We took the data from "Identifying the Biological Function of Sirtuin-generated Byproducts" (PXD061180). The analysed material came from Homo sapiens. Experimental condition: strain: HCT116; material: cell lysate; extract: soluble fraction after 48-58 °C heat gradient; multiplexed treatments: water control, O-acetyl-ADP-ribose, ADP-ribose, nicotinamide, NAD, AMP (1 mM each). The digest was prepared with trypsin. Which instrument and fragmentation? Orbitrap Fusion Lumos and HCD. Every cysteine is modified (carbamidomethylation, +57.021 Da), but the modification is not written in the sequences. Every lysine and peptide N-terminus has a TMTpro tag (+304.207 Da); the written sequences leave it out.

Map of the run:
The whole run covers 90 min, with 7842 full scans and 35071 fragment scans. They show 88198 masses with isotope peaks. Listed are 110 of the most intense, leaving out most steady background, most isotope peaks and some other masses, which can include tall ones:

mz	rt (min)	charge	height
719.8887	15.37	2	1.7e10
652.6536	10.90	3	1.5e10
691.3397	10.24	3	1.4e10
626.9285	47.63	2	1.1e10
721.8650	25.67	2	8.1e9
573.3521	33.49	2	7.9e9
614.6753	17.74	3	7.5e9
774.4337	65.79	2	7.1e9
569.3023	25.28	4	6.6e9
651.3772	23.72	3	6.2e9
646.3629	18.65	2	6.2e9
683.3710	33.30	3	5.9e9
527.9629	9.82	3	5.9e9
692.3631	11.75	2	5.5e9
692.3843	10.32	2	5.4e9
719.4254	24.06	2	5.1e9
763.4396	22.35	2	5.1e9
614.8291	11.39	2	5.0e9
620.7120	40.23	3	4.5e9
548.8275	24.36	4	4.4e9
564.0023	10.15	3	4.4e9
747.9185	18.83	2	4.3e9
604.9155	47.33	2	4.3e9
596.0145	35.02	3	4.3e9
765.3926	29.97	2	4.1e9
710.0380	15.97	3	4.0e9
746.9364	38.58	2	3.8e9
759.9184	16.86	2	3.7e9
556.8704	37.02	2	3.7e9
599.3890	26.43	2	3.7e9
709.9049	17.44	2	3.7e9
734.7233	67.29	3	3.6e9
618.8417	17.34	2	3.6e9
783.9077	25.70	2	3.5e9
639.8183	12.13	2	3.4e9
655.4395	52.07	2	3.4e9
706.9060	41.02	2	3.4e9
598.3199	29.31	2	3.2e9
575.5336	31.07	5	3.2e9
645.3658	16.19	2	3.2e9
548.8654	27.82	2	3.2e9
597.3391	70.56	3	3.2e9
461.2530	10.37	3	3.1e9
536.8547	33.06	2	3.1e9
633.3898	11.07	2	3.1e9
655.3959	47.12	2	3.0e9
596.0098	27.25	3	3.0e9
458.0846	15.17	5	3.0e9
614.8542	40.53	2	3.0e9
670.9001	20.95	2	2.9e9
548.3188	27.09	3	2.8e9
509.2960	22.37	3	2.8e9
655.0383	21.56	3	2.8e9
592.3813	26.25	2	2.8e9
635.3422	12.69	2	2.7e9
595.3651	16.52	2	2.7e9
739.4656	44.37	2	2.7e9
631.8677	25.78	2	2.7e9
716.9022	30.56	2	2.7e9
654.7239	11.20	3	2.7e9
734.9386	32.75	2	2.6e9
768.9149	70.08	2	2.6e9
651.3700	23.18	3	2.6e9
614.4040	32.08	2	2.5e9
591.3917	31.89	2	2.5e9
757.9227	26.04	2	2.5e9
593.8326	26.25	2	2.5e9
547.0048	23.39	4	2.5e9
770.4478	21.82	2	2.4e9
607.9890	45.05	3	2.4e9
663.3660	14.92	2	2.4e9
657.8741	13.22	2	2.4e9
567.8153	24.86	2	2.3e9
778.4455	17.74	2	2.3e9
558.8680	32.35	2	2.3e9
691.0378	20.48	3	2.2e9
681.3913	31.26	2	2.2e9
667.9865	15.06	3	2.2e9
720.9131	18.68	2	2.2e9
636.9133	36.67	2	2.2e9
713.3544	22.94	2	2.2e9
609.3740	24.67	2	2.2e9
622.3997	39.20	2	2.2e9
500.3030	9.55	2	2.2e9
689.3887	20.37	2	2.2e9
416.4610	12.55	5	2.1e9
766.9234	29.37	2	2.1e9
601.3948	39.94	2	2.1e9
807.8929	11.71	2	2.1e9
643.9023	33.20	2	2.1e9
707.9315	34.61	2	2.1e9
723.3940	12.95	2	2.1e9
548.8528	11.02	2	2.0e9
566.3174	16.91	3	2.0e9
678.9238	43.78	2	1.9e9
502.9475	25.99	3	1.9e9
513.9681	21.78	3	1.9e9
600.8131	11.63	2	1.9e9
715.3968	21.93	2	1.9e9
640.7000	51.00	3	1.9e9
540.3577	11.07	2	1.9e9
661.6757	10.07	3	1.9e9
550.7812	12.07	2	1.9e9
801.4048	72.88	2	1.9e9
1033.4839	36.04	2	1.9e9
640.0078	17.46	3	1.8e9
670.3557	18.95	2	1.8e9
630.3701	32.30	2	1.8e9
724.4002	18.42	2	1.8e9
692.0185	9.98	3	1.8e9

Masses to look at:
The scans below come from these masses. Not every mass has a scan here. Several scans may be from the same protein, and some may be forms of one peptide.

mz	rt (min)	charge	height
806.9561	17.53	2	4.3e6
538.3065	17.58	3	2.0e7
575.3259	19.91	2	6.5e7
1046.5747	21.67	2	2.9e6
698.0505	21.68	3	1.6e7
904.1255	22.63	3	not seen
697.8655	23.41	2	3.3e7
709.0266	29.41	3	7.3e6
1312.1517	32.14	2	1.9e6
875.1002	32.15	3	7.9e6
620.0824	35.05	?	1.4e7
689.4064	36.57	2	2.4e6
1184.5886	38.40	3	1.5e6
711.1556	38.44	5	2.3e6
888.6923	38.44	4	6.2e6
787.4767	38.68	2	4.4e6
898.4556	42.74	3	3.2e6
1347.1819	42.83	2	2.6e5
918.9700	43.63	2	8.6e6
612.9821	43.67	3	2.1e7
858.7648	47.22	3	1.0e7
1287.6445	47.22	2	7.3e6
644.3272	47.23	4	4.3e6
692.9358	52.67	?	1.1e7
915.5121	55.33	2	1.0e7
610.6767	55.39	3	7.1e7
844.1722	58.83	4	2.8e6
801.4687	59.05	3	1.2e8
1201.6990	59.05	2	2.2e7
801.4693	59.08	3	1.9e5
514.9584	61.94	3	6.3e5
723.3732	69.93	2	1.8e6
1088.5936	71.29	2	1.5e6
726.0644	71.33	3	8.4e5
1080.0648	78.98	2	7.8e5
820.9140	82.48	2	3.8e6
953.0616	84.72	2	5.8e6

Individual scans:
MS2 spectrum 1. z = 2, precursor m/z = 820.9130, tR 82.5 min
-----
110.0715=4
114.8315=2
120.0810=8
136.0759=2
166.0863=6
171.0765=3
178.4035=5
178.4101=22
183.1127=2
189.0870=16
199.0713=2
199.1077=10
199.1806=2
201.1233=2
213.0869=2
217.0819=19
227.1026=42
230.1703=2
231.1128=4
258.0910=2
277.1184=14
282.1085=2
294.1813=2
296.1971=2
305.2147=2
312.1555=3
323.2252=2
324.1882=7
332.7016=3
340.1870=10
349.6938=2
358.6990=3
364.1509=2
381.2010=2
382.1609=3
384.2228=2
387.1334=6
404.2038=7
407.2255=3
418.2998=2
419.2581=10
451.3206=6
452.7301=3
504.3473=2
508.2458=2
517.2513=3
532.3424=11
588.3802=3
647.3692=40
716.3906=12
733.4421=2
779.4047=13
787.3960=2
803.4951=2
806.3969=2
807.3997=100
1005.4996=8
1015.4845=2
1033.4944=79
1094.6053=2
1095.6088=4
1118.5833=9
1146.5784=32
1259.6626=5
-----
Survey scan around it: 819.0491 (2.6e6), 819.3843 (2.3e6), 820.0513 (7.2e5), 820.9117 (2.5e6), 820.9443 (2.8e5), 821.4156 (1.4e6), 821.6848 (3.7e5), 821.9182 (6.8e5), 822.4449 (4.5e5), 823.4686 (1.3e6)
Candidates, best first: {"NLDCPELISEF": "confident"}
Protein: Chromobox protein homolog 5 (CBX5, P45973)
Labelled peaks: y_1+ +F 166.0863, y_3+ +SE 382.1609, b_1+ +N 419.2581, b_2+ +L 532.3424, b_3+ +D 647.3692, b_4+ +C 807.3997, b_6+ +PE 1033.4944, b_7+ +L 1146.5784, b_8+ +I 1259.6626, y_2-H2O+ 277.1184, y_3-H2O+ 364.1509, b_6-H2O+ 1015.4845, a_2+ 504.3473, a_4+ 779.4047, a_6+ 1005.4996, a_7+ 1118.5833, internal IS-H2O 183.1127, internal SE-CO 189.0870, internal SE-H2O 199.0713, internal PE-CO 199.1077, internal IS 201.1233, internal SE 217.0819, internal PE 227.1026, internal CP 258.0910, internal PEL 340.1870, internal CPE 387.1334, imm(F) 120.0810, whole tag 305.2147

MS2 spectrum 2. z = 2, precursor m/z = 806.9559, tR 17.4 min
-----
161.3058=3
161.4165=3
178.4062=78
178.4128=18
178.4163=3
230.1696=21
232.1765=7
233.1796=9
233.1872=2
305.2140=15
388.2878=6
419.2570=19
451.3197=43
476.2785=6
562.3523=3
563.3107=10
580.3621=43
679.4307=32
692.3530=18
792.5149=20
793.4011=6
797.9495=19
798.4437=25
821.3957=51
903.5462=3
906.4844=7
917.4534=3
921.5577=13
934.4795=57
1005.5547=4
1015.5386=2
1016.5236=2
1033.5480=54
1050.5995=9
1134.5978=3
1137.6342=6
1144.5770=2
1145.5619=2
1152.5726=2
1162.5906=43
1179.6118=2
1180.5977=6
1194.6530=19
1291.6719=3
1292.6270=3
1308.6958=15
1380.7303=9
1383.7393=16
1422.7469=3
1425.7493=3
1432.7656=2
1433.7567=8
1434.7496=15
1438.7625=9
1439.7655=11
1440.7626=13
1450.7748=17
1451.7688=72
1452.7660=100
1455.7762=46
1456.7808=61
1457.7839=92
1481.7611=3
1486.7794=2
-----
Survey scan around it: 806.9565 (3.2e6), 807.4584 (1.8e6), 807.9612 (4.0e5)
Candidates, best first: {"NGSEELVEK": "confident"}
Protein: Integrin-linked kinase-associated serine/threonine phosphatase 2C (ILKAP, Q9H0C8)
Labelled peaks: y_1+ +K 451.3197, y_2+ +E 580.3621, y_3+ +V 679.4307, y_4+ +L 792.5149, y_5+ +E 921.5577, y_6+ +E 1050.5995, y_7+ +S 1137.6342, y_8+ +G 1194.6530, b_1+ +N 419.2570, b_2+ +G 476.2785, b_3+ +S 563.3107, b_4+ +E 692.3530, b_5+ +E 821.3957, b_6+ +L 934.4795, b_7+ +V 1033.5480, b_8+ +E 1162.5906, y_2-H2O+ 562.3523, y_5-H2O+ 903.5462, b_6-NH3+ 917.4534, b_7-H2O+ 1015.5386, b_7-NH3+ 1016.5236, b_8-H2O+ 1144.5770, b_8-NH3+ 1145.5619, a_5+ 793.4011, a_6+ 906.4844, a_7+ 1005.5547, a_8+ 1134.5978, prec-H2O++ 797.9495, prec-NH3++ 798.4437, whole tag 305.2140

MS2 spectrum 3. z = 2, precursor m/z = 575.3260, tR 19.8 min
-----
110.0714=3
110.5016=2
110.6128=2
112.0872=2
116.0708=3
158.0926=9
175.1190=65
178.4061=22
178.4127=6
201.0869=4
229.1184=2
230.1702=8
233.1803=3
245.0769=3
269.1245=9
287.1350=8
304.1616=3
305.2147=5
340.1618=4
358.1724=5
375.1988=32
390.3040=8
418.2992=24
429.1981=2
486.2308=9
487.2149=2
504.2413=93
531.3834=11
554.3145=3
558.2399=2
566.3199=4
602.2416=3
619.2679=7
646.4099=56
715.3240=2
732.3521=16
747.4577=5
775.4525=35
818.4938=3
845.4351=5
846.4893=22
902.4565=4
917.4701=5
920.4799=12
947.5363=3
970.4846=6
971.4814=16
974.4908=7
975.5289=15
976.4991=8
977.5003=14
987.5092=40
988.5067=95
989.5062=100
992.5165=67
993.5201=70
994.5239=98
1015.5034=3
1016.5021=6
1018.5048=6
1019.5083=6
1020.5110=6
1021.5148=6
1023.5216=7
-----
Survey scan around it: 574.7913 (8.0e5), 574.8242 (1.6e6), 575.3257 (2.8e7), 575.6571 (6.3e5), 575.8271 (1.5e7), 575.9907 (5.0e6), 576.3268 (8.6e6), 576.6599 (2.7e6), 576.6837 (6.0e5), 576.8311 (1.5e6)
Candidates, best first: {"LIDEAER": "likely"}
Labelled peaks: y_1+ +R 175.1190, y_2+ +E 304.1616, y_3+ +A 375.1988, y_4+ +E 504.2413, y_5+ +D 619.2679, y_6+ +I 732.3521, b_1+ +L 418.2992, b_2+ +I 531.3834, b_3+ +D 646.4099, b_4+ +E 775.4525, b_5+ +A 846.4893, b_6+ +E 975.5289, y_1-NH3+ 158.0926, y_2-NH3+ 287.1350, y_3-NH3+ 358.1724, y_4-H2O+ 486.2308, y_4-NH3+ 487.2149, y_5-NH3+ 602.2416, y_6-NH3+ 715.3240, a_1+ 390.3040, a_4+ 747.4577, a_5+ 818.4938, a_6+ 947.5363, prec-H2O++ 566.3199, internal IDEA 429.1981, imm(R-NH3) 112.0872, whole tag 305.2147

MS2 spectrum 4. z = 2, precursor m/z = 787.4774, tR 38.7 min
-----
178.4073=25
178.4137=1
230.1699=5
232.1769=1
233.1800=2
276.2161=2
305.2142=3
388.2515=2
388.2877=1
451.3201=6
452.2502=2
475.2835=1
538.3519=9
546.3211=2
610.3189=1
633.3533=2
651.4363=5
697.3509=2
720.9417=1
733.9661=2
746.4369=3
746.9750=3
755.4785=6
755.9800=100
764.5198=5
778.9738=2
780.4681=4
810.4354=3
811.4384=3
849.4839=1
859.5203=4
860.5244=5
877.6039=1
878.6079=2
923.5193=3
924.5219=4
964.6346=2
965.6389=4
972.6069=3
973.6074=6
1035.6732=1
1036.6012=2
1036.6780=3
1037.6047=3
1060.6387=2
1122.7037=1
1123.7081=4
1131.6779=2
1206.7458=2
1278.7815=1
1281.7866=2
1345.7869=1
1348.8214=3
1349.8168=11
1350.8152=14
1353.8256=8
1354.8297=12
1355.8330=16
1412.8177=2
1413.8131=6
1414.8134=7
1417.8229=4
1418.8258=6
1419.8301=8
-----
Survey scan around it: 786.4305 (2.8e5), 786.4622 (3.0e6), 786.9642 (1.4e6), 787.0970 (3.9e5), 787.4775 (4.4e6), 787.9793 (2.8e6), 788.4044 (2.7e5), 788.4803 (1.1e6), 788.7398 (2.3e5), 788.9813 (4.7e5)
Candidates, best first: {"M(ox)SASILLSK": "probable"}
Protein: Protein unc-45 homolog A (UNC45A, Q9H3U1)
Labelled peaks: y_1+ +K 451.3201, y_2+ +S 538.3519, y_3+ +L 651.4363, y_4+ +L 764.5198, y_5+ +I 877.6039, y_6+ +S 964.6346, y_7+ +A 1035.6732, y_8+ +S 1122.7037, b_1+ +M(ox) 452.2502, b_3+ +SA 610.3189, b_4+ +S 697.3509, b_5+ +I 810.4354, b_6+ +L 923.5193, b_7+ +L 1036.6012, b_2-CH4SO+ 475.2835, b_3-CH4SO+ 546.3211, b_4-CH4SO+ 633.3533, b_5-CH4SO+ 746.4369, b_6-CH4SO+ 859.5203, b_7-CH4SO+ 972.6069, prec-CH4SO++ 755.4785, whole tag 305.2142

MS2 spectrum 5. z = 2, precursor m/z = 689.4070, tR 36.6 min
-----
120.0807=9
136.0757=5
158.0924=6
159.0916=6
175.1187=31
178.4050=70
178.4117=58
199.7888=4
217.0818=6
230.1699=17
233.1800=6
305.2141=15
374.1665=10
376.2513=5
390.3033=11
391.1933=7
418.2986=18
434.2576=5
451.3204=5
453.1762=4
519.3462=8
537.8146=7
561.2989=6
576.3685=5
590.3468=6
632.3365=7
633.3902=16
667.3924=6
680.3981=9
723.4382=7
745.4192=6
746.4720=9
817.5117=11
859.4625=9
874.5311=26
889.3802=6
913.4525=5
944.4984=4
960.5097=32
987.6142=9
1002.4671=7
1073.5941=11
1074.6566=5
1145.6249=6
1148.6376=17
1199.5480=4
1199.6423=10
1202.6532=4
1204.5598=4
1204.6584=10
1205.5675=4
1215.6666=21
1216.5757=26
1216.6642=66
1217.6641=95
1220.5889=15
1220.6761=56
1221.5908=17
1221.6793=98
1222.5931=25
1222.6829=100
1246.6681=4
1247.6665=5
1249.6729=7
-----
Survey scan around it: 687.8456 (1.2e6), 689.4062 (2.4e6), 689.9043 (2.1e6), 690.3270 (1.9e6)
Candidates, best first: {"LTNLAGISER": "confident"}
Protein: Protein unc-45 homolog A (UNC45A, Q9H3U1)
Labelled peaks: y_1+ +R 175.1187, y_3+ +SE 391.1933, y_5+ +GI 561.2989, y_6+ +A 632.3365, y_7+ +L 745.4192, y_8+ +N 859.4625, y_9+ +T 960.5097, b_1+ +L 418.2986, b_2+ +T 519.3462, b_3+ +N 633.3902, b_4+ +L 746.4720, b_5+ +A 817.5117, b_6+ +G 874.5311, b_7+ +I 987.6142, b_8+ +S 1074.6566, y_1-NH3+ 158.0924, y_3-NH3+ 374.1665, a_1+ 390.3033, prec-H2O++ 680.3981, whole tag 305.2141

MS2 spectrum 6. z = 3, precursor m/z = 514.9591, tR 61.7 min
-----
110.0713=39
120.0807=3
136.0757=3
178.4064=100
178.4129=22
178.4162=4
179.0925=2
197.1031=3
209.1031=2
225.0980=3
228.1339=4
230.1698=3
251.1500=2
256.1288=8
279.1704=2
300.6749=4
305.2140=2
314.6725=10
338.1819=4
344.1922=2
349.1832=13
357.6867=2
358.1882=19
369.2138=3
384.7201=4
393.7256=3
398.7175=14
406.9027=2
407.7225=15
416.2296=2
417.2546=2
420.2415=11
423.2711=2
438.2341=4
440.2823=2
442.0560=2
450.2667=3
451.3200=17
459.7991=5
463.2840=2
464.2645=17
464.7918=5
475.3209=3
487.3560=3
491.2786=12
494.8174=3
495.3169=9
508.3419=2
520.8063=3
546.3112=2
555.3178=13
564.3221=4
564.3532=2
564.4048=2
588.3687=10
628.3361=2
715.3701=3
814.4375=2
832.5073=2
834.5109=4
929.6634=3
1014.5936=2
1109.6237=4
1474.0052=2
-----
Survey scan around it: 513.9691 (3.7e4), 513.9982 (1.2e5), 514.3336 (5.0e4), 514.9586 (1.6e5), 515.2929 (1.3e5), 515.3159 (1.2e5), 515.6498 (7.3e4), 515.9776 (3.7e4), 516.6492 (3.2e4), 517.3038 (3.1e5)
Candidates, best first: {"DAHSVLLSHIF": "confident"}
Protein: GDH/6PGL endoplasmic bifunctional protein (H6PD, O95479)
Labelled peaks: y_2+ +IF 279.1704, y_3+ +H 416.2296, b_1+ +D 420.2415, b_2+ +A 491.2786, b_3+ +H 628.3361, b_3++ 314.6725, b_4+ +S 715.3701, b_4++ 358.1882, b_5+ +V 814.4375, b_5++ 407.7225, b_6++ +L 464.2645, b_7++ +L 520.8063, b_8++ +S 564.3221, b_4-H2O++ 349.1832, b_5-H2O++ 398.7175, b_8-H2O+ 1109.6237, b_8-H2O++ 555.3178, a_2+ 463.2840, internal HS-CO 197.1031, internal AH 209.1031, internal HS 225.0980, internal HI 251.1500, internal LSH 338.1819, imm(H) 110.0713, imm(F) 120.0807, whole tag 305.2140

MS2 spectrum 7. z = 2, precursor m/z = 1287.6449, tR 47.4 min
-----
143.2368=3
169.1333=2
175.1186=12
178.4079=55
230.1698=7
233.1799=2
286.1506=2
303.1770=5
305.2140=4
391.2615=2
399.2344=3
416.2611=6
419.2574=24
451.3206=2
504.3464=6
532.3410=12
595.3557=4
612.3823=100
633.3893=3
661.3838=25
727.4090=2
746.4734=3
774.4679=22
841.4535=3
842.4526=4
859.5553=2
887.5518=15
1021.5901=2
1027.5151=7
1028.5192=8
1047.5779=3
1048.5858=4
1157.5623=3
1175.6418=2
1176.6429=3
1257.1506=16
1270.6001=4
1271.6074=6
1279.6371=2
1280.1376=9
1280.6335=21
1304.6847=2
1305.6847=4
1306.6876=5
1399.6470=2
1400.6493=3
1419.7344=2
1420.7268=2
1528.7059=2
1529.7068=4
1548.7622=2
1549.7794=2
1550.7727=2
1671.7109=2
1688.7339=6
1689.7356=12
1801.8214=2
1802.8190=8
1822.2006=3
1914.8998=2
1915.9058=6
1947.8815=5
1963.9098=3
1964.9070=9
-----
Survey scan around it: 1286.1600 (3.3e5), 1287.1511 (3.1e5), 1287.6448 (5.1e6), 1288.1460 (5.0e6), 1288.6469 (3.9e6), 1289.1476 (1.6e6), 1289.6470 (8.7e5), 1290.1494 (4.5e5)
Candidates, best first: {"NIELICQENEGENDPVLQR": "confident"}
Protein: Microtubule-associated protein RP/EB family member 1 (MAPRE1, Q15691)
Labelled peaks: y_1+ +R 175.1186, y_2+ +Q 303.1770, y_3+ +L 416.2611, y_5+ +PV 612.3823, y_6+ +D 727.4090, y_7+ +N 841.4535, y_9+ +GE 1027.5151, y_11+ +NE 1270.6001, y_12+ +E 1399.6470, b_1+ +N 419.2574, b_2+ +I 532.3410, b_3+ +E 661.3838, b_4+ +L 774.4679, b_5+ +I 887.5518, b_6+ +C 1047.5779, b_7+ +Q 1175.6418, b_8+ +E 1304.6847, y_2-NH3+ 286.1506, y_3-NH3+ 399.2344, y_5-NH3+ 595.3557, a_1+ 391.2615, a_2+ 504.3464, a_3+ 633.3893, a_4+ 746.4734, a_5+ 859.5553, whole tag 305.2140, y_9+ M+1 1028.5192, b_7+ M+1 1176.6429

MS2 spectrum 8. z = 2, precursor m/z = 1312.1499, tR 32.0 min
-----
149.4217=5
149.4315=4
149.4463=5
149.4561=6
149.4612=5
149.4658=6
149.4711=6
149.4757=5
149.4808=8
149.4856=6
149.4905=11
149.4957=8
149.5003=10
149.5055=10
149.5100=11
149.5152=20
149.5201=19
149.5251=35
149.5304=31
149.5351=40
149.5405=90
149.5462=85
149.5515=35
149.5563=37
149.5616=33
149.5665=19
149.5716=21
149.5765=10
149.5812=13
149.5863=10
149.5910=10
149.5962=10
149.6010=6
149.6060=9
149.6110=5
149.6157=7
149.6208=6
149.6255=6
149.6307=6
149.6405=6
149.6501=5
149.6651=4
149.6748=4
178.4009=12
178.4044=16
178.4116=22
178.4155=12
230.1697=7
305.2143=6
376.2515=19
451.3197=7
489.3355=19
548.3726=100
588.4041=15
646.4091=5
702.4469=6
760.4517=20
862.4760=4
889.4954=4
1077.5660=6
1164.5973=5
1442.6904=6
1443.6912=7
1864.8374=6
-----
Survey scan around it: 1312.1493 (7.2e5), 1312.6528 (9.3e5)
Candidates, best first: {"ALVNCTNSYDYEEPDPK": "confident"}
Protein: Protein unc-45 homolog A (UNC45A, Q9H3U1)
Labelled peaks: y_1+ +K 451.3197, y_2+ +P 548.3726, y_4+ +PD 760.4517, y_5+ +E 889.4954, b_1+ +A 376.2515, b_2+ +L 489.3355, b_3+ +V 588.4041, b_4+ +N 702.4469, b_5+ +C 862.4760, b_7+ +TN 1077.5660, b_8+ +S 1164.5973, b_10+ +YD 1442.6904, whole tag 305.2143, b_10+ M+1 1443.6912

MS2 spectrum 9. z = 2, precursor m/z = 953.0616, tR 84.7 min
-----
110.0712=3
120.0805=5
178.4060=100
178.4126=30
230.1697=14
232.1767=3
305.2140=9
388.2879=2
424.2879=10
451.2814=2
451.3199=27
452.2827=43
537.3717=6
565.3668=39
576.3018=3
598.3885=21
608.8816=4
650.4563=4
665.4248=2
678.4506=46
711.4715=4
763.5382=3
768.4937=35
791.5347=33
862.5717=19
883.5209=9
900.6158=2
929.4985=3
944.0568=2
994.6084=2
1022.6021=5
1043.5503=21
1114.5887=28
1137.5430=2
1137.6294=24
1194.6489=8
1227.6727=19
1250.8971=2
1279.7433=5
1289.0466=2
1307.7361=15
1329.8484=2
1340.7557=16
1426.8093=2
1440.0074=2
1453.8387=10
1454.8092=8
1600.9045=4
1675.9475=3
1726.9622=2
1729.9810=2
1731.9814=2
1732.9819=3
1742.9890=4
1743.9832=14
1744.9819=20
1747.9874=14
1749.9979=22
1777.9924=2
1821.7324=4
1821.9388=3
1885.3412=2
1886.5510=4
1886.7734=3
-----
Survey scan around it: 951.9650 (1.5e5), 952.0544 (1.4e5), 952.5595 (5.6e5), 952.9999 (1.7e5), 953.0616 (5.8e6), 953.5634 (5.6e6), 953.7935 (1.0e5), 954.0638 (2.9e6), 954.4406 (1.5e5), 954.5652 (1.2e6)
Candidates, best first: {"FILLACDGLFK": "confident"}
Protein: Integrin-linked kinase-associated serine/threonine phosphatase 2C (ILKAP, Q9H0C8)
Labelled peaks: y_1+ +K 451.3199, y_2+ +F 598.3885, y_3+ +L 711.4715, y_4+ +G 768.4937, y_5+ +D 883.5209, y_6+ +C 1043.5503, y_7+ +A 1114.5887, y_8+ +L 1227.6727, y_9+ +L 1340.7557, y_10+ +I 1453.8387, b_1+ +F 452.2827, b_2+ +I 565.3668, b_3+ +L 678.4506, b_4+ +L 791.5347, b_5+ +A 862.5717, b_6+ +C 1022.6021, b_7+ +D 1137.6294, b_8+ +G 1194.6489, b_9+ +L 1307.7361, b_10+ +F 1454.8092, a_1+ 424.2879, a_2+ 537.3717, a_3+ 650.4563, a_4+ 763.5382, a_6+ 994.6084, a_9+ 1279.7433, a_10+ 1426.8093, prec-H2O++ 944.0568, imm(F) 120.0805, whole tag 305.2140

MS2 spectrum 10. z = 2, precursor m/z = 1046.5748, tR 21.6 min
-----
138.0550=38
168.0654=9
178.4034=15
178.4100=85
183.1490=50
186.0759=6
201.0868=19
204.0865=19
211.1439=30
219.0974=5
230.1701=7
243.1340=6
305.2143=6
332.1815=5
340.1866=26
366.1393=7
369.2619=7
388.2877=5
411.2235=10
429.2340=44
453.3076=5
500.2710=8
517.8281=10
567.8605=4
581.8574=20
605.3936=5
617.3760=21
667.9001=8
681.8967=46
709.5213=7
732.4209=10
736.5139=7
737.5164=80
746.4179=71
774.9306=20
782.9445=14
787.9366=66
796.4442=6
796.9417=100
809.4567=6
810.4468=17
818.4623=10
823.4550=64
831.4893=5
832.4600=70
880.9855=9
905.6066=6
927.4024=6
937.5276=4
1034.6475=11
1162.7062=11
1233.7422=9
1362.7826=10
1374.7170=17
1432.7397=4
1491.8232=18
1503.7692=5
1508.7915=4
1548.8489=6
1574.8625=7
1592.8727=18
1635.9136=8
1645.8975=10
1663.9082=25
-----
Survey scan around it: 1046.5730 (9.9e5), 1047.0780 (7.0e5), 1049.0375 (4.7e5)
Candidates, best first: {"KPAEQAEETAPIEA": "confident"}
Protein: Mitochondrial intermembrane space import and assembly protein 40 (CHCHD4, Q8N4Q1)
Labelled peaks: y_2+ +EA 219.0974, y_3+ +I 332.1815, y_4+ +P 429.2340, y_5+ +A 500.2710, b_1+ +K 737.5164, b_3+ +PA 905.6066, b_4+ +E 1034.6475, b_5+ +Q 1162.7062, b_6+ +A 1233.7422, b_7+ +E 1362.7826, b_7++ 681.8967, b_8+ +E 1491.8232, b_8++ 746.4179, b_9+ +T 1592.8727, b_9++ 796.9417, b_10+ +A 1663.9082, b_10++ 832.4600, b_11++ +P 880.9855, b_12++ +I 937.5276, y_2-H2O+ 201.0868, y_4-H2O+ 411.2235, b_9-H2O+ 1574.8625, b_9-H2O++ 787.9366, b_10-H2O+ 1645.8975, b_10-H2O++ 823.4550, a_1+ 709.5213, a_10+ 1635.9136, internal PI-CO 183.1490, internal PI 211.1439, internal IE 243.1340, internal PIE 340.1866, whole tag 305.2143

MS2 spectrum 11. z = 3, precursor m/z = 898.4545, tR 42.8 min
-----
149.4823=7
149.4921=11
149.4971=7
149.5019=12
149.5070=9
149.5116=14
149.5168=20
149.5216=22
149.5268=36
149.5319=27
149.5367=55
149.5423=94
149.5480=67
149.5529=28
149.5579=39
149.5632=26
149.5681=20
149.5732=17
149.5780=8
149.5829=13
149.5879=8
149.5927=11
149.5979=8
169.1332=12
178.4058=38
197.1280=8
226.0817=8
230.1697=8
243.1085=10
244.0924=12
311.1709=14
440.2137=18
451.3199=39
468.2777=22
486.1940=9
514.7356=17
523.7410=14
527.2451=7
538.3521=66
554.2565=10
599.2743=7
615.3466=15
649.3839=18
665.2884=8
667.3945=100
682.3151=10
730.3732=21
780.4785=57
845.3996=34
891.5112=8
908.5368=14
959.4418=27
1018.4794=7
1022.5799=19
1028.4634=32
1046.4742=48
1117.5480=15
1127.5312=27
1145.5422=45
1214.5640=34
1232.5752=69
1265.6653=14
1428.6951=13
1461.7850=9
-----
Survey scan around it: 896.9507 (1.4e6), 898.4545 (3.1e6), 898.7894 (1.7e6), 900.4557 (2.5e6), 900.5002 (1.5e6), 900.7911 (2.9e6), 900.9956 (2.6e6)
Candidates, best first: {"YFDDNSVSPVNENQIESK": "confident"}
Protein: Ubiquitin carboxyl-terminal hydrolase 11 (USP11, P51784)
Labelled peaks: y_1+ +K 451.3199, y_2+ +S 538.3521, y_3+ +E 667.3945, y_4+ +I 780.4785, y_5+ +Q 908.5368, y_6+ +N 1022.5799, y_8+ +NE 1265.6653, y_10+ +PV 1461.7850, b_1+ +Y 468.2777, b_2+ +F 615.3466, b_3+ +D 730.3732, b_4+ +D 845.3996, b_5+ +N 959.4418, b_6+ +S 1046.4742, b_7+ +V 1145.5422, b_8+ +S 1232.5752, b_10+ +PV 1428.6951, y_3-H2O+ 649.3839, y_5-NH3+ 891.5112, b_6-H2O+ 1028.4634, b_7-H2O+ 1127.5312, b_8-H2O+ 1214.5640, a_6+ 1018.4794, a_7+ 1117.5480, internal PV-CO 169.1332, internal PV 197.1280, internal NE-H2O 226.0817, internal NQ 243.1085, internal NE 244.0924, internal PVN 311.1709, internal PVNE 440.2137, internal NENQ 486.1940, internal PVNEN 554.2565, internal PVNENQ 682.3151

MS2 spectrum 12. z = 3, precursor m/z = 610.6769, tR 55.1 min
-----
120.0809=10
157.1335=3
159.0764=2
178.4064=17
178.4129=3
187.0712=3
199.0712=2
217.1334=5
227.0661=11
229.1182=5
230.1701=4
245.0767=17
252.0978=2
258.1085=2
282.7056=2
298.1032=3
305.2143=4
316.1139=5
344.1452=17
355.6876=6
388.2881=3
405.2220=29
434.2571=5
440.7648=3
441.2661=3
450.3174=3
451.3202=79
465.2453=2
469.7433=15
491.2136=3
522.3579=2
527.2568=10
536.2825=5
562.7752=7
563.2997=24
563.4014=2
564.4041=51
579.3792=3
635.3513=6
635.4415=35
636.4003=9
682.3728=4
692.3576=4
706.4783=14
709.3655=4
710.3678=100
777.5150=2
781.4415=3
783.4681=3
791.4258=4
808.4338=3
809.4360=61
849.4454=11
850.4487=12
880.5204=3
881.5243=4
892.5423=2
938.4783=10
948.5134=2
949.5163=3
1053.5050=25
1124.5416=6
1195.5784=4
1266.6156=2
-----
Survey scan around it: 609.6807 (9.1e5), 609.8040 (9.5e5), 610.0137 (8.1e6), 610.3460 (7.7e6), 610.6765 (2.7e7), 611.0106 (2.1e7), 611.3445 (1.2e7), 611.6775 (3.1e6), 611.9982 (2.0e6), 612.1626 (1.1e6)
Candidates, best first: {"EEFVEDAAALK": "confident"}
Protein: Protein unc-45 homolog A (UNC45A, Q9H3U1)
Labelled peaks: y_1+ +K 451.3202, y_2+ +L 564.4041, y_2++ 282.7056, y_3+ +A 635.4415, y_4+ +A 706.4783, y_5+ +A 777.5150, y_6+ +D 892.5423, b_1+ +E 434.2571, b_2+ +E 563.2997, b_3+ +F 710.3678, b_4+ +V 809.4360, b_5+ +E 938.4783, b_6+ +D 1053.5050, b_7+ +A 1124.5416, b_8+ +A 1195.5784, b_9+ +A 1266.6156, b_3-H2O+ 692.3576, b_4-H2O+ 791.4258, a_3+ 682.3728, a_4+ 781.4415, internal DA-CO 159.0764, internal DA 187.0712, internal ED-H2O 227.0661, internal VE 229.1182, internal ED 245.0767, internal DAA 258.1085, internal EDA-H2O 298.1032, internal EDA 316.1139, internal VED 344.1452, internal FVED 491.2136, imm(F) 120.0809, whole tag 305.2143

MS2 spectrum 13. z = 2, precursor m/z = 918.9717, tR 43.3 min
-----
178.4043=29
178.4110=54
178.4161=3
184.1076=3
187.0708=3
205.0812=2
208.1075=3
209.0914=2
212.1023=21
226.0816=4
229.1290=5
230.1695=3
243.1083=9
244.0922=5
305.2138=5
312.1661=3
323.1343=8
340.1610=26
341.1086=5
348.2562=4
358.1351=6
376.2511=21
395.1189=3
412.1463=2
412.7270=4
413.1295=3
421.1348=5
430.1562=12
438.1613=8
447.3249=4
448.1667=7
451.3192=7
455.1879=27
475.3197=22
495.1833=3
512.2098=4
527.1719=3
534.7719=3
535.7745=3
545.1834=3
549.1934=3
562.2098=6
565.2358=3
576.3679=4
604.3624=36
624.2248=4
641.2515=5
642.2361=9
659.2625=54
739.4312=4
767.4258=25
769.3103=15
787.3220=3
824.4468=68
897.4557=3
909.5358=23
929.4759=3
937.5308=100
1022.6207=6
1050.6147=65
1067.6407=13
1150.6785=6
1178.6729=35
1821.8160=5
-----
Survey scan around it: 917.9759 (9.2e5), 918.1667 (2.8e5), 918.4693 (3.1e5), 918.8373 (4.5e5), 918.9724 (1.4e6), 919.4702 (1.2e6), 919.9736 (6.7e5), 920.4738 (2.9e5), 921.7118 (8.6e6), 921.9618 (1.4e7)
Candidates, best first: {"AVEYGLIQPNQDGE": "confident"}
Protein: Protein unc-45 homolog A (UNC45A, Q9H3U1)
Labelled peaks: y_2+ +GE 205.0812, y_4+ +QD 448.1667, y_5+ +N 562.2098, y_6+ +P 659.2625, y_7+ +Q 787.3220, b_1+ +A 376.2511, b_2+ +V 475.3197, b_3+ +E 604.3624, b_4+ +Y 767.4258, b_5+ +G 824.4468, b_6+ +L 937.5308, b_7+ +I 1050.6147, b_8+ +Q 1178.6729, y_2-H2O+ 187.0708, y_4-H2O+ 430.1562, y_5-NH3+ 545.1834, y_6-H2O+ 641.2515, y_6-NH3+ 642.2361, y_7-H2O+ 769.3103, a_1+ 348.2562, a_2+ 447.3249, a_3+ 576.3679, a_4+ 739.4312, a_6+ 909.5358, a_7+ 1022.6207, a_8+ 1150.6785, internal PN-CO 184.1076, internal PN 212.1023, internal NQ 243.1083, internal QD 244.0922, internal QPN 340.1610, internal NQD 358.1351, internal PNQD 455.1879, internal PNQDG 512.2098, whole tag 305.2138

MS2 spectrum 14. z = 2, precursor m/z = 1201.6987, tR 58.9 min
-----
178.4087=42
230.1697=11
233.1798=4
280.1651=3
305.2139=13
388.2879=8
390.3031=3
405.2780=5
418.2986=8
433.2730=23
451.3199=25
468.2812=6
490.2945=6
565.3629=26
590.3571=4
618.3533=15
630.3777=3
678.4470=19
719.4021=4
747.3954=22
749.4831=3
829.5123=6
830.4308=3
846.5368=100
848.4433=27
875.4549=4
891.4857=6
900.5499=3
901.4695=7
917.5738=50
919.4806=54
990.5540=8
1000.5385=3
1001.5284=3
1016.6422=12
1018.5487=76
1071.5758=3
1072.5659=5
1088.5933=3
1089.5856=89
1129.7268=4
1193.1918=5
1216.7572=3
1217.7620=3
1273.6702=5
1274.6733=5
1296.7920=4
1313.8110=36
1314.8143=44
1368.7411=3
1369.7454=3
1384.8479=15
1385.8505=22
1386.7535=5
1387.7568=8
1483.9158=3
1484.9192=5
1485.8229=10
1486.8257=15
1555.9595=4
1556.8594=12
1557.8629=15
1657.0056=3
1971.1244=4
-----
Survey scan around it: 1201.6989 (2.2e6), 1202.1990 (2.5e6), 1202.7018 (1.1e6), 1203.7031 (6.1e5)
Candidates, best first: {"QGQETAVAPSLVAPALNK": "confident"}
Protein: Microtubule-associated protein RP/EB family member 1 (MAPRE1, Q15691)
Labelled peaks: y_1+ +K 451.3199, y_2+ +N 565.3629, y_3+ +L 678.4470, y_4+ +A 749.4831, y_5+ +P 846.5368, y_6+ +A 917.5738, y_7+ +V 1016.6422, y_8+ +L 1129.7268, y_9+ +S 1216.7572, y_10+ +P 1313.8110, y_11+ +A 1384.8479, y_12+ +V 1483.9158, b_1+ +Q 433.2730, b_2+ +G 490.2945, b_3+ +Q 618.3533, b_4+ +E 747.3954, b_5+ +T 848.4433, b_6+ +A 919.4806, b_7+ +V 1018.5487, b_8+ +A 1089.5856, b_10+ +PS 1273.6702, b_11+ +L 1386.7535, b_12+ +V 1485.8229, b_13+ +A 1556.8594, y_5-NH3+ 829.5123, y_6-NH3+ 900.5499, y_10-NH3+ 1296.7920, b_5-H2O+ 830.4308, b_6-H2O+ 901.4695, b_7-H2O+ 1000.5385, b_7-NH3+ 1001.5284, b_8-H2O+ 1071.5758, b_8-NH3+ 1072.5659, b_11-H2O+ 1368.7411, a_1+ 405.2780, a_3+ 590.3571, a_4+ 719.4021, a_6+ 891.4857, a_7+ 990.5540, prec-NH3++ 1193.1918, internal PSLVA 468.2812, whole tag 305.2139, y_9+ M+1 1217.7620, b_10+ M+1 1274.6733, y_10+ M+1 1314.8143, b_11-H2O+ M+1 1369.7454, y_11+ M+1 1385.8505, b_11+ M+1 1387.7568, y_12+ M+1 1484.9192, b_12+ M+1 1486.8257, b_13+ M+1 1557.8629

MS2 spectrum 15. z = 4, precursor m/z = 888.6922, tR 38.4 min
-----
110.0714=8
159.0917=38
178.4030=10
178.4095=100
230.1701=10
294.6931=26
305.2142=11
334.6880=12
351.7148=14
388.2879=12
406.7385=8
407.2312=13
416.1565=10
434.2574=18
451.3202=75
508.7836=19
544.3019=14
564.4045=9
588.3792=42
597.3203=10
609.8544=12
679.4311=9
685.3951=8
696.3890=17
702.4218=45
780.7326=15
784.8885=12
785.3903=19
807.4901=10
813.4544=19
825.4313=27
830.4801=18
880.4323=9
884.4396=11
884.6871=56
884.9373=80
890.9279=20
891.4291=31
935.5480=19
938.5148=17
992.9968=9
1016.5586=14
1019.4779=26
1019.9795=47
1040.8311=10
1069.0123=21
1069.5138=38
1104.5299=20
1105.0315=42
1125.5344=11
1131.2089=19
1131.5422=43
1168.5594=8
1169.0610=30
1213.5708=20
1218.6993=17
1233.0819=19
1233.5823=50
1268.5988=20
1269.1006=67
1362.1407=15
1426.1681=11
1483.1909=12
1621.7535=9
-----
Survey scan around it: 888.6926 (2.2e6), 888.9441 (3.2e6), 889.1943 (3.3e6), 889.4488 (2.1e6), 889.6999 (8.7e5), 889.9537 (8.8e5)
Candidates, best first: {"EYVELCDAAGRPDQEVAQEAWQNHK": "confident"}
Protein: Ubiquitin carboxyl-terminal hydrolase 11 (USP11, P51784)
Labelled peaks: y_1+ +K 451.3202, y_2+ +H 588.3792, y_2++ 294.6931, y_3+ +N 702.4218, y_3++ 351.7148, y_4+ +Q 830.4801, y_5+ +W 1016.5586, y_5++ 508.7836, y_6++ +A 544.3019, b_1+ +E 434.2574, b_2+ +Y 597.3203, b_3+ +V 696.3890, b_4+ +E 825.4313, b_5+ +L 938.5148, b_7+ +CD 1213.5708, b_11++ 784.8885, b_13++ +PD 890.9279, b_15++ +QE 1019.4779, b_16++ +V 1069.0123, b_17++ +A 1104.5299, b_18++ +Q 1168.5594, b_19++ +E 1233.0819, b_20++ +A 1268.5988, y_3-NH3+ 685.3951, y_4-NH3+ 813.4544, y_4-NH3++ 407.2312, prec-NH3++++ 884.4396, imm(H) 110.0714, imm(W) 159.0917, whole tag 305.2142, b_11++ M+1 785.3903, b_13++ M+1 891.4291, b_15++ M+1 1019.9795, b_16++ M+1 1069.5138, b_17++ M+1 1105.0315, b_19++ M+1 1233.5823

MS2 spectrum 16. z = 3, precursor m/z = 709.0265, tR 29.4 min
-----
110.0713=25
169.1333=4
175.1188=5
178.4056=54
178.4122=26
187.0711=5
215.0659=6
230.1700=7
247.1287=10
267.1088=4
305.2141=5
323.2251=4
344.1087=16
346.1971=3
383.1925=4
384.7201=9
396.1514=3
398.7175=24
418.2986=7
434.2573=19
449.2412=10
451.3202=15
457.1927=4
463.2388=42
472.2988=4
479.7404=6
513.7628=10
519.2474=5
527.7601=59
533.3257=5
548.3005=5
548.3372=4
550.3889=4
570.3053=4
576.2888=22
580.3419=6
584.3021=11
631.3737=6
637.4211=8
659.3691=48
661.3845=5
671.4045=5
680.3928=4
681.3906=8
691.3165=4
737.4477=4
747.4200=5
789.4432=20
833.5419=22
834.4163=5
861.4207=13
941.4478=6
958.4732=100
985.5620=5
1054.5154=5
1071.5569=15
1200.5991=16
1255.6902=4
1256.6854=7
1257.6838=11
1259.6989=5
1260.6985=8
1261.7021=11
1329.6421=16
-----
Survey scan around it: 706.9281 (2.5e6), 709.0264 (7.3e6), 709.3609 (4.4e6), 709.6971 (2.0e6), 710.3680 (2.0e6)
Candidates, best first: {"EPQHEELPGLDSQWR": "confident"}
Protein: Ubiquitin carboxyl-terminal hydrolase 11 (USP11, P51784)
Labelled peaks: y_1+ +R 175.1188, y_4+ +SQW 576.2888, y_5+ +D 691.3165, y_7+ +GL 861.4207, y_8+ +P 958.4732, y_8++ 479.7404, y_9+ +L 1071.5569, y_10+ +E 1200.5991, y_11+ +E 1329.6421, b_1+ +E 434.2573, b_3+ +PQ 659.3691, b_4++ +H 398.7175, b_5++ +E 463.2388, b_6+ +E 1054.5154, b_6++ 527.7601, b_7++ +L 584.3021, y_8-NH3+ 941.4478, b_6-NH3++ 519.2474, a_3+ 631.3737, internal HE 267.1088, internal PGLD 383.1925, internal HEE 396.1514, imm(H) 110.0713, whole tag 305.2141

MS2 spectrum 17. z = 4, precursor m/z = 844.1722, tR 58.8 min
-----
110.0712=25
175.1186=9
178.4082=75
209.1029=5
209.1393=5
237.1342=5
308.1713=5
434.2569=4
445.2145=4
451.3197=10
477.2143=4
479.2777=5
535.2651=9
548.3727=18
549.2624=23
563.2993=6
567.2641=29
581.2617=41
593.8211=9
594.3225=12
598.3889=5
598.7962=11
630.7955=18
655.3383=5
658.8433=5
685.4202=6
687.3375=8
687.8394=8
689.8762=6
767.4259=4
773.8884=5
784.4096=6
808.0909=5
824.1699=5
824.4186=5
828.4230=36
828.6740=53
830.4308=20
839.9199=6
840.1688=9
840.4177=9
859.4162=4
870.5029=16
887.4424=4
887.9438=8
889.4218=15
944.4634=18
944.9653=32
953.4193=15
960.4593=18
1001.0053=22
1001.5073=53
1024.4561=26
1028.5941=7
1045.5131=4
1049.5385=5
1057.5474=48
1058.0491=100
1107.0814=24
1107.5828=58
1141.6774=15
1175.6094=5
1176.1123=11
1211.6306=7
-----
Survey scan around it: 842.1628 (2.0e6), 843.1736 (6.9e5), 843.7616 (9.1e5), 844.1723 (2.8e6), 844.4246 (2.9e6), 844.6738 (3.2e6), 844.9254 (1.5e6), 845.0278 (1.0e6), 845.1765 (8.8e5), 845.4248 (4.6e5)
Candidates, best first: {"EEM(ox)QDAHVILNDITEECRPPSSLITR": "probable"}
Protein: Integrin-linked kinase-associated serine/threonine phosphatase 2C (ILKAP, Q9H0C8)
Labelled peaks: y_1+ +R 175.1186, y_8+ 870.5029, y_10++ +CR 593.8211, y_15++ 887.4424, y_16++ +N 944.4634, y_17++ +L 1001.0053, y_18++ +I 1057.5474, y_19++ +V 1107.0814, y_20++ +H 1175.6094, b_1+ +E 434.2569, b_2+ +E 563.2993, b_5+ +M(ox)QD 953.4193, b_6+ +A 1024.4561, b_7++ +H 581.2617, b_8++ +V 630.7955, b_9++ +I 687.3375, b_5-CH4SO+ 889.4218, b_6-CH4SO+ 960.4593, prec-NH3++++ 839.9199, internal AHV 308.1713, imm(H) 110.0712, y_10++ M+1 594.3225, b_9++ M+1 687.8394, prec-NH3++++ M+1 840.1688, prec-NH3++++ M+2 840.4177, y_15++ M+1 887.9438, y_16++ M+1 944.9653, y_18++ M+1 1058.0491, y_19++ M+1 1107.5828, y_20++ M+1 1176.1123

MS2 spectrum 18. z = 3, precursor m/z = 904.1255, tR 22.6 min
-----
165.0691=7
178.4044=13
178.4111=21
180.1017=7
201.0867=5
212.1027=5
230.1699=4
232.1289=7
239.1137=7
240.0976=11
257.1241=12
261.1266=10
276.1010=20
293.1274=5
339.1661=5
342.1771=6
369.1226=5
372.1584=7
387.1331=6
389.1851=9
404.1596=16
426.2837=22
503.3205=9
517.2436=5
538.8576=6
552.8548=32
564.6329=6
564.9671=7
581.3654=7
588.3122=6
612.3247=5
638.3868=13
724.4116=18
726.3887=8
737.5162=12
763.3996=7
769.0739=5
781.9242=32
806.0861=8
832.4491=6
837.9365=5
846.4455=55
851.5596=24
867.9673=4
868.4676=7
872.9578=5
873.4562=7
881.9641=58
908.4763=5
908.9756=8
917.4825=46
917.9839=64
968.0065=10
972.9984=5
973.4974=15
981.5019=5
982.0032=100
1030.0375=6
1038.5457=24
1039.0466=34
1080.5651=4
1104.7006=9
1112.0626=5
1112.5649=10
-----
Candidates, best first: {"KNPGVGNGDDEAAELM(ox)QQVN": "confident"}
Protein: Microtubule-associated protein RP/EB family member 1 (MAPRE1, Q15691)
Labelled peaks: y_2+ +VN 232.1289, b_1+ +K 737.5162, b_2+ +N 851.5596, b_2++ 426.2837, b_4++ +PG 503.3205, b_5+ +V 1104.7006, b_5++ 552.8548, b_6++ +G 581.3654, b_7++ +N 638.3868, b_9++ +GD 724.4116, b_10++ +D 781.9242, b_11++ +E 846.4455, b_12++ +A 881.9641, b_13++ +A 917.4825, b_14++ +E 982.0032, b_15++ +L 1038.5457, b_16++ +M(ox) 1112.0626, y_3-H2O+ 342.1771, b_11-NH3++ 837.9365, b_12-H2O++ 872.9578, b_12-NH3++ 873.4562, b_13-H2O++ 908.4763, b_13-NH3++ 908.9756, b_14-H2O++ 972.9984, b_14-NH3++ 973.4974, b_15-NH3++ 1030.0375, internal EA 201.0867, internal NP 212.1027, internal QQ 257.1241, internal LM(ox) 261.1266, internal M(ox)Q 276.1010, internal LM(ox)Q 389.1851, internal M(ox)QQ 404.1596, internal LM(ox)QQ 517.2436, b_13++ M+1 917.9839, b_15++ M+1 1039.0466, b_16++ M+1 1112.5649

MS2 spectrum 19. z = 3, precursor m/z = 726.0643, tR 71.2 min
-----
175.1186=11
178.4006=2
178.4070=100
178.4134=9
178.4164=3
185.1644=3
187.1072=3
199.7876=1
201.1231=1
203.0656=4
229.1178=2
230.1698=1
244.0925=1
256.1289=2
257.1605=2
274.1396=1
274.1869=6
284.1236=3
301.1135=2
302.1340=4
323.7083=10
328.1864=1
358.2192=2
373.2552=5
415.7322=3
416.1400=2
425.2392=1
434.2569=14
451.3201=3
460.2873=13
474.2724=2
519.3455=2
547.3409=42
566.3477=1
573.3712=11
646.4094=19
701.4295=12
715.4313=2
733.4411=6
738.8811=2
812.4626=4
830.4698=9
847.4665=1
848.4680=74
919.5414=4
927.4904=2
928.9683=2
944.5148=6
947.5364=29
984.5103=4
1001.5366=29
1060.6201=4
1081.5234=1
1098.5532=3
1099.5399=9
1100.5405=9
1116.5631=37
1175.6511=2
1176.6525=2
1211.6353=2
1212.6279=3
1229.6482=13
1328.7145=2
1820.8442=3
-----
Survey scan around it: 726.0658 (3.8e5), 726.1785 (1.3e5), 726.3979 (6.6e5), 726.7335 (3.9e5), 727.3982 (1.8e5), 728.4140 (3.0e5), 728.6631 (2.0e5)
Candidates, best first: {"EIVSDVIDGNEQLSVVR": "confident"}
Protein: Echinoderm microtubule-associated protein-like 3 (EML3, Q32P44)
Labelled peaks: y_1+ +R 175.1186, y_2+ +V 274.1869, y_3+ +V 373.2552, y_4+ +S 460.2873, y_5+ +L 573.3712, y_6+ +Q 701.4295, y_7+ +E 830.4698, y_8+ +N 944.5148, y_9+ +G 1001.5366, y_10+ +D 1116.5631, y_11+ +I 1229.6482, y_12+ +V 1328.7145, b_1+ +E 434.2569, b_2+ +I 547.3409, b_3+ +V 646.4094, b_4+ +S 733.4411, b_5+ +D 848.4680, b_6+ +V 947.5364, b_7+ +I 1060.6201, b_8+ +D 1175.6511, y_2-NH3+ 257.1605, y_7-H2O+ 812.4626, y_8-NH3+ 927.4904, y_9-NH3+ 984.5103, y_10-H2O+ 1098.5532, y_10-NH3+ 1099.5399, y_11-H2O+ 1211.6353, y_11-NH3+ 1212.6279, b_4-H2O+ 715.4313, a_2+ 519.3455, a_6+ 919.5414, internal VS 187.1072, internal LS 201.1231, internal SD 203.0656, internal ID 229.1178, internal NE 244.0925, internal VSD-H2O 284.1236, internal GNE 301.1135, internal VSD 302.1340, internal DVI 328.1864, internal DGNE 416.1400, y_10-NH3+ M+1 1100.5405, b_8+ M+1 1176.6525

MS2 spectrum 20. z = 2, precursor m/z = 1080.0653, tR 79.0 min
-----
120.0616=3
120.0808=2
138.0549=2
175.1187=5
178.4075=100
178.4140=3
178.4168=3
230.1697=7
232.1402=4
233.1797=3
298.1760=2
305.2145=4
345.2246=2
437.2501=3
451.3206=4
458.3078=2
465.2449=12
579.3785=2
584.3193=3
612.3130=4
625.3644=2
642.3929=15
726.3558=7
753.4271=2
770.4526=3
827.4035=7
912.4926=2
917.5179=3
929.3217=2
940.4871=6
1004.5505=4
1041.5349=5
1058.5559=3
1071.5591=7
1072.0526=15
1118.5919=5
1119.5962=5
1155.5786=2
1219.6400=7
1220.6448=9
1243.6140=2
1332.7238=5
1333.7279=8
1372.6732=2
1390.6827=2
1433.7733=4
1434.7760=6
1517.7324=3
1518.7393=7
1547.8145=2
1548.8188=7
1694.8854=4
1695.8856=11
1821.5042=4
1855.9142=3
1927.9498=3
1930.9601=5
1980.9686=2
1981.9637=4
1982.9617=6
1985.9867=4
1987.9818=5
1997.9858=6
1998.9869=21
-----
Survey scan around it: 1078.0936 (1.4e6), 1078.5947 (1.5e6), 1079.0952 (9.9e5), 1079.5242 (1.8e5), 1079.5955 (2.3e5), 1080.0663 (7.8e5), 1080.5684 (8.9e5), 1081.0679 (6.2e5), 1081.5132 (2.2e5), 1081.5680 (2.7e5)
Candidates, best first: {"CFNTLTNSFQPSLLGR": "confident"}
Protein: Double-stranded RNA-specific adenosine deaminase (ADAR, P55265)
Labelled peaks: y_1+ +R 175.1187, y_2+ +G 232.1402, y_3+ +L 345.2246, y_4+ +L 458.3078, y_6+ +PS 642.3929, y_7+ +Q 770.4526, y_8+ +F 917.5179, y_9+ +S 1004.5505, y_10+ +N 1118.5919, y_11+ +T 1219.6400, y_12+ +L 1332.7238, y_13+ +T 1433.7733, y_14+ +N 1547.8145, y_15+ +F 1694.8854, b_1+ +C 465.2449, b_2+ +F 612.3130, b_3+ +N 726.3558, b_4+ +T 827.4035, b_5+ +L 940.4871, b_6+ +T 1041.5349, b_7+ +N 1155.5786, b_10+ +SFQ 1517.7324, y_6-NH3+ 625.3644, y_7-NH3+ 753.4271, a_1+ 437.2501, a_2+ 584.3193, a_5+ 912.4926, prec-NH3++ 1071.5591, internal PSL 298.1760, imm(F) 120.0808, whole tag 305.2145, prec-NH3++ M+1 1072.0526, y_10+ M+1 1119.5962, y_11+ M+1 1220.6448, y_12+ M+1 1333.7279, y_13+ M+1 1434.7760

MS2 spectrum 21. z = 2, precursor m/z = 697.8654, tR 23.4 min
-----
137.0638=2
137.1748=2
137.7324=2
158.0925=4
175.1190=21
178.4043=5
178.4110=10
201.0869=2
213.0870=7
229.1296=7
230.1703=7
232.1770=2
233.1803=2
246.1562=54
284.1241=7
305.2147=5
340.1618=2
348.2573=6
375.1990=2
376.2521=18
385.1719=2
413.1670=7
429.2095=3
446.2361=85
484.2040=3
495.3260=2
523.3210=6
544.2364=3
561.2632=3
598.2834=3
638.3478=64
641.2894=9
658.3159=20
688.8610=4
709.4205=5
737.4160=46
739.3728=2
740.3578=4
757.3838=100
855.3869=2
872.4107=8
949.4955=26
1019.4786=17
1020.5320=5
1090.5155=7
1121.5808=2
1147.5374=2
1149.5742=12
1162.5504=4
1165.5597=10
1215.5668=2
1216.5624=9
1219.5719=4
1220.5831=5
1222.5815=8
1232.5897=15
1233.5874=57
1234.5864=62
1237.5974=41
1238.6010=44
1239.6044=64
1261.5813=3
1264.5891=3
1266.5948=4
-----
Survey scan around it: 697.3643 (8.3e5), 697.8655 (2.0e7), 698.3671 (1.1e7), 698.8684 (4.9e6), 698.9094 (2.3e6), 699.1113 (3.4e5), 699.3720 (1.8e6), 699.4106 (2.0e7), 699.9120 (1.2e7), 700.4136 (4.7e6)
Candidates, best first: {"AFDVPDAEAR": "confident"}
Protein: Chloride channel CLIC-like protein 1 (CLCC1, Q96S66)
Labelled peaks: y_1+ +R 175.1190, y_2+ +A 246.1562, y_3+ +E 375.1990, y_4+ +A 446.2361, y_5+ +D 561.2632, y_6+ +P 658.3159, y_7+ +V 757.3838, y_8+ +D 872.4107, y_9+ +F 1019.4786, b_1+ +A 376.2521, b_2+ +F 523.3210, b_3+ +D 638.3478, b_4+ +V 737.4160, b_6+ +PD 949.4955, b_7+ +A 1020.5320, b_8+ +E 1149.5742, y_1-NH3+ 158.0925, y_2-NH3+ 229.1296, y_4-NH3+ 429.2095, y_5-NH3+ 544.2364, y_6-NH3+ 641.2894, y_7-H2O+ 739.3728, y_7-NH3+ 740.3578, y_8-NH3+ 855.3869, a_1+ 348.2573, a_2+ 495.3260, a_4+ 709.4205, a_8+ 1121.5808, prec-H2O++ 688.8610, internal AE 201.0869, internal PD 213.0870, internal PDA 284.1241, internal PDAE 413.1670, internal PDAEA 484.2040, whole tag 305.2147

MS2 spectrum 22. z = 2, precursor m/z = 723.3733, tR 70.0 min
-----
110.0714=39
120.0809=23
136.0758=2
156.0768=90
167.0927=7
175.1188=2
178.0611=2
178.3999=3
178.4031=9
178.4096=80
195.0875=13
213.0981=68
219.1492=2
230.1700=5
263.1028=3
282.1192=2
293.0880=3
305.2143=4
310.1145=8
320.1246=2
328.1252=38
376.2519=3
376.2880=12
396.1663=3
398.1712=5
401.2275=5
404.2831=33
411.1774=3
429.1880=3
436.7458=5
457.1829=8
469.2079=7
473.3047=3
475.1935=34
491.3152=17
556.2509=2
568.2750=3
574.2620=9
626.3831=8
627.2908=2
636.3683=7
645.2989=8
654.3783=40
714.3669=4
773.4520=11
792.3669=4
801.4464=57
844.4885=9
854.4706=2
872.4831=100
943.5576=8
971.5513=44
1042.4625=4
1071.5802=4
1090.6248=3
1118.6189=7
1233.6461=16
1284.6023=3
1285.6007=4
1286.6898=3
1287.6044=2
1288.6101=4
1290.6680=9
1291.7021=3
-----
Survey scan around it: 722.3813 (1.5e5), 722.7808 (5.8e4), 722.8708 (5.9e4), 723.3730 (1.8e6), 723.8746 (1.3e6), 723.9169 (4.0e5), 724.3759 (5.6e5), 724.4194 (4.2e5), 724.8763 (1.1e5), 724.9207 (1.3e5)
Candidates, best first: {"VSYFAVFDGH": "confident"}
Protein: Integrin-linked kinase-associated serine/threonine phosphatase 2C (ILKAP, Q9H0C8)
Labelled peaks: y_1+ +H 156.0768, y_2+ +G 213.0981, y_3+ +D 328.1252, y_4+ +F 475.1935, y_5+ +V 574.2620, y_6+ +A 645.2989, y_7+ +F 792.3669, y_9+ +SY 1042.4625, b_1+ +V 404.2831, b_2+ +S 491.3152, b_3+ +Y 654.3783, b_4+ +F 801.4464, b_5+ +A 872.4831, b_6+ +V 971.5513, b_7+ +F 1118.6189, b_8+ +D 1233.6461, b_9+ +G 1290.6680, y_2-H2O+ 195.0875, y_3-H2O+ 310.1145, y_4-H2O+ 457.1829, y_5-H2O+ 556.2509, y_6-H2O+ 627.2908, b_2-H2O+ 473.3047, b_3-H2O+ 636.3683, b_5-H2O+ 854.4706, a_1+ 376.2880, a_3+ 626.3831, a_4+ 773.4520, a_5+ 844.4885, a_6+ 943.5576, a_7+ 1090.6248, prec-H2O++ 714.3669, internal FD 263.1028, internal FDG 320.1246, internal SYF 398.1712, internal SYFA 469.2079, imm(H) 110.0714, imm(F) 120.0809, imm(Y) 136.0758, whole tag 305.2143

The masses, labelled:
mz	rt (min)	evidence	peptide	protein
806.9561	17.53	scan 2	NGSEELVEK	ILKAP
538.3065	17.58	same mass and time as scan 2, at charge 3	NGSEELVEK	ILKAP
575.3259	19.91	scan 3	LIDEAER (uncertain)	-
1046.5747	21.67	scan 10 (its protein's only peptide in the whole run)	KPAEQAEETAPIEA	CHCHD4 (rests on one peptide)
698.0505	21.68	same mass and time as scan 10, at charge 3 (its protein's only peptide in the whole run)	KPAEQAEETAPIEA	CHCHD4 (rests on one peptide)
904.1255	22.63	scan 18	KNPGVGNGDDEAAELM(ox)QQVN	MAPRE1
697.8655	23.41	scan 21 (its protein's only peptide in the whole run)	AFDVPDAEAR	CLCC1 (rests on one peptide)
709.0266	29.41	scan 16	EPQHEELPGLDSQWR	USP11
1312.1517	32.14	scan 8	ALVNCTNSYDYEEPDPK	UNC45A
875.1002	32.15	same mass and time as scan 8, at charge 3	ALVNCTNSYDYEEPDPK	UNC45A
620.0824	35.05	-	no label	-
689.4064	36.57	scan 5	LTNLAGISER	UNC45A
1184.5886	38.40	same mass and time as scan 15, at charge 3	EYVELCDAAGRPDQEVAQEAWQNHK	USP11
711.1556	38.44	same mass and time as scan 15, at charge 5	EYVELCDAAGRPDQEVAQEAWQNHK	USP11
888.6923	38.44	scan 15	EYVELCDAAGRPDQEVAQEAWQNHK	USP11
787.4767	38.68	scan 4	M(ox)SASILLSK	UNC45A
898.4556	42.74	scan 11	YFDDNSVSPVNENQIESK	USP11
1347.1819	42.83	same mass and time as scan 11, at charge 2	YFDDNSVSPVNENQIESK	USP11
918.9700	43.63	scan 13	AVEYGLIQPNQDGE	UNC45A
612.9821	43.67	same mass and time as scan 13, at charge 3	AVEYGLIQPNQDGE	UNC45A
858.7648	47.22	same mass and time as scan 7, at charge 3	NIELICQENEGENDPVLQR	MAPRE1
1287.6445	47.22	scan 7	NIELICQENEGENDPVLQR	MAPRE1
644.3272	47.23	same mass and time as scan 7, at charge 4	NIELICQENEGENDPVLQR	MAPRE1
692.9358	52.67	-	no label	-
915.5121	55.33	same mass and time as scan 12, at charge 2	EEFVEDAAALK	UNC45A
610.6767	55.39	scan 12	EEFVEDAAALK	UNC45A
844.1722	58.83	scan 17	EEM(ox)QDAHVILNDITEECRPPSSLITR	ILKAP
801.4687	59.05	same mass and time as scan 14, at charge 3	QGQETAVAPSLVAPALNK	MAPRE1
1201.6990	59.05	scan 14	QGQETAVAPSLVAPALNK	MAPRE1
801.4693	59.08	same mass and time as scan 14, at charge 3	QGQETAVAPSLVAPALNK	MAPRE1
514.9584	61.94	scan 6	DAHSVLLSHIF	H6PD
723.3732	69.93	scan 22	VSYFAVFDGH	ILKAP
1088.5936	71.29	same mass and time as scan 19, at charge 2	EIVSDVIDGNEQLSVVR	EML3
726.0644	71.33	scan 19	EIVSDVIDGNEQLSVVR	EML3
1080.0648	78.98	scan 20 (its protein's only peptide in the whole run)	CFNTLTNSFQPSLLGR	ADAR (rests on one peptide)
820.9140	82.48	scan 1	NLDCPELISEF	CBX5
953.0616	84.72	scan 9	FILLACDGLFK	ILKAP

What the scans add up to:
- Scans 2, 9, 17 and 22: 4 peptides of Integrin-linked kinase-associated serine/threonine phosphatase 2C (ILKAP, Q9H0C8). These scans cover residues 87-95, 119-154 and 320-330 of its 392 residues.
- Scans 4, 5, 8, 12 and 13: 5 peptides of Protein unc-45 homolog A (UNC45A, Q9H3U1). These scans cover residues 369-377, 562-572, 592-608, 757-766 and 931-944 of its 944 residues.
- Scans 7, 14 and 18: 3 peptides of Microtubule-associated protein RP/EB family member 1 (MAPRE1, Q15691). These scans cover residues 131-148, 182-201 and 223-241 of its 268 residues.
- Scans 11, 15 and 16: 3 peptides of Ubiquitin carboxyl-terminal hydrolase 11 (USP11, P51784). These scans cover residues 69-83, 423-447 and 903-920 of its 963 residues.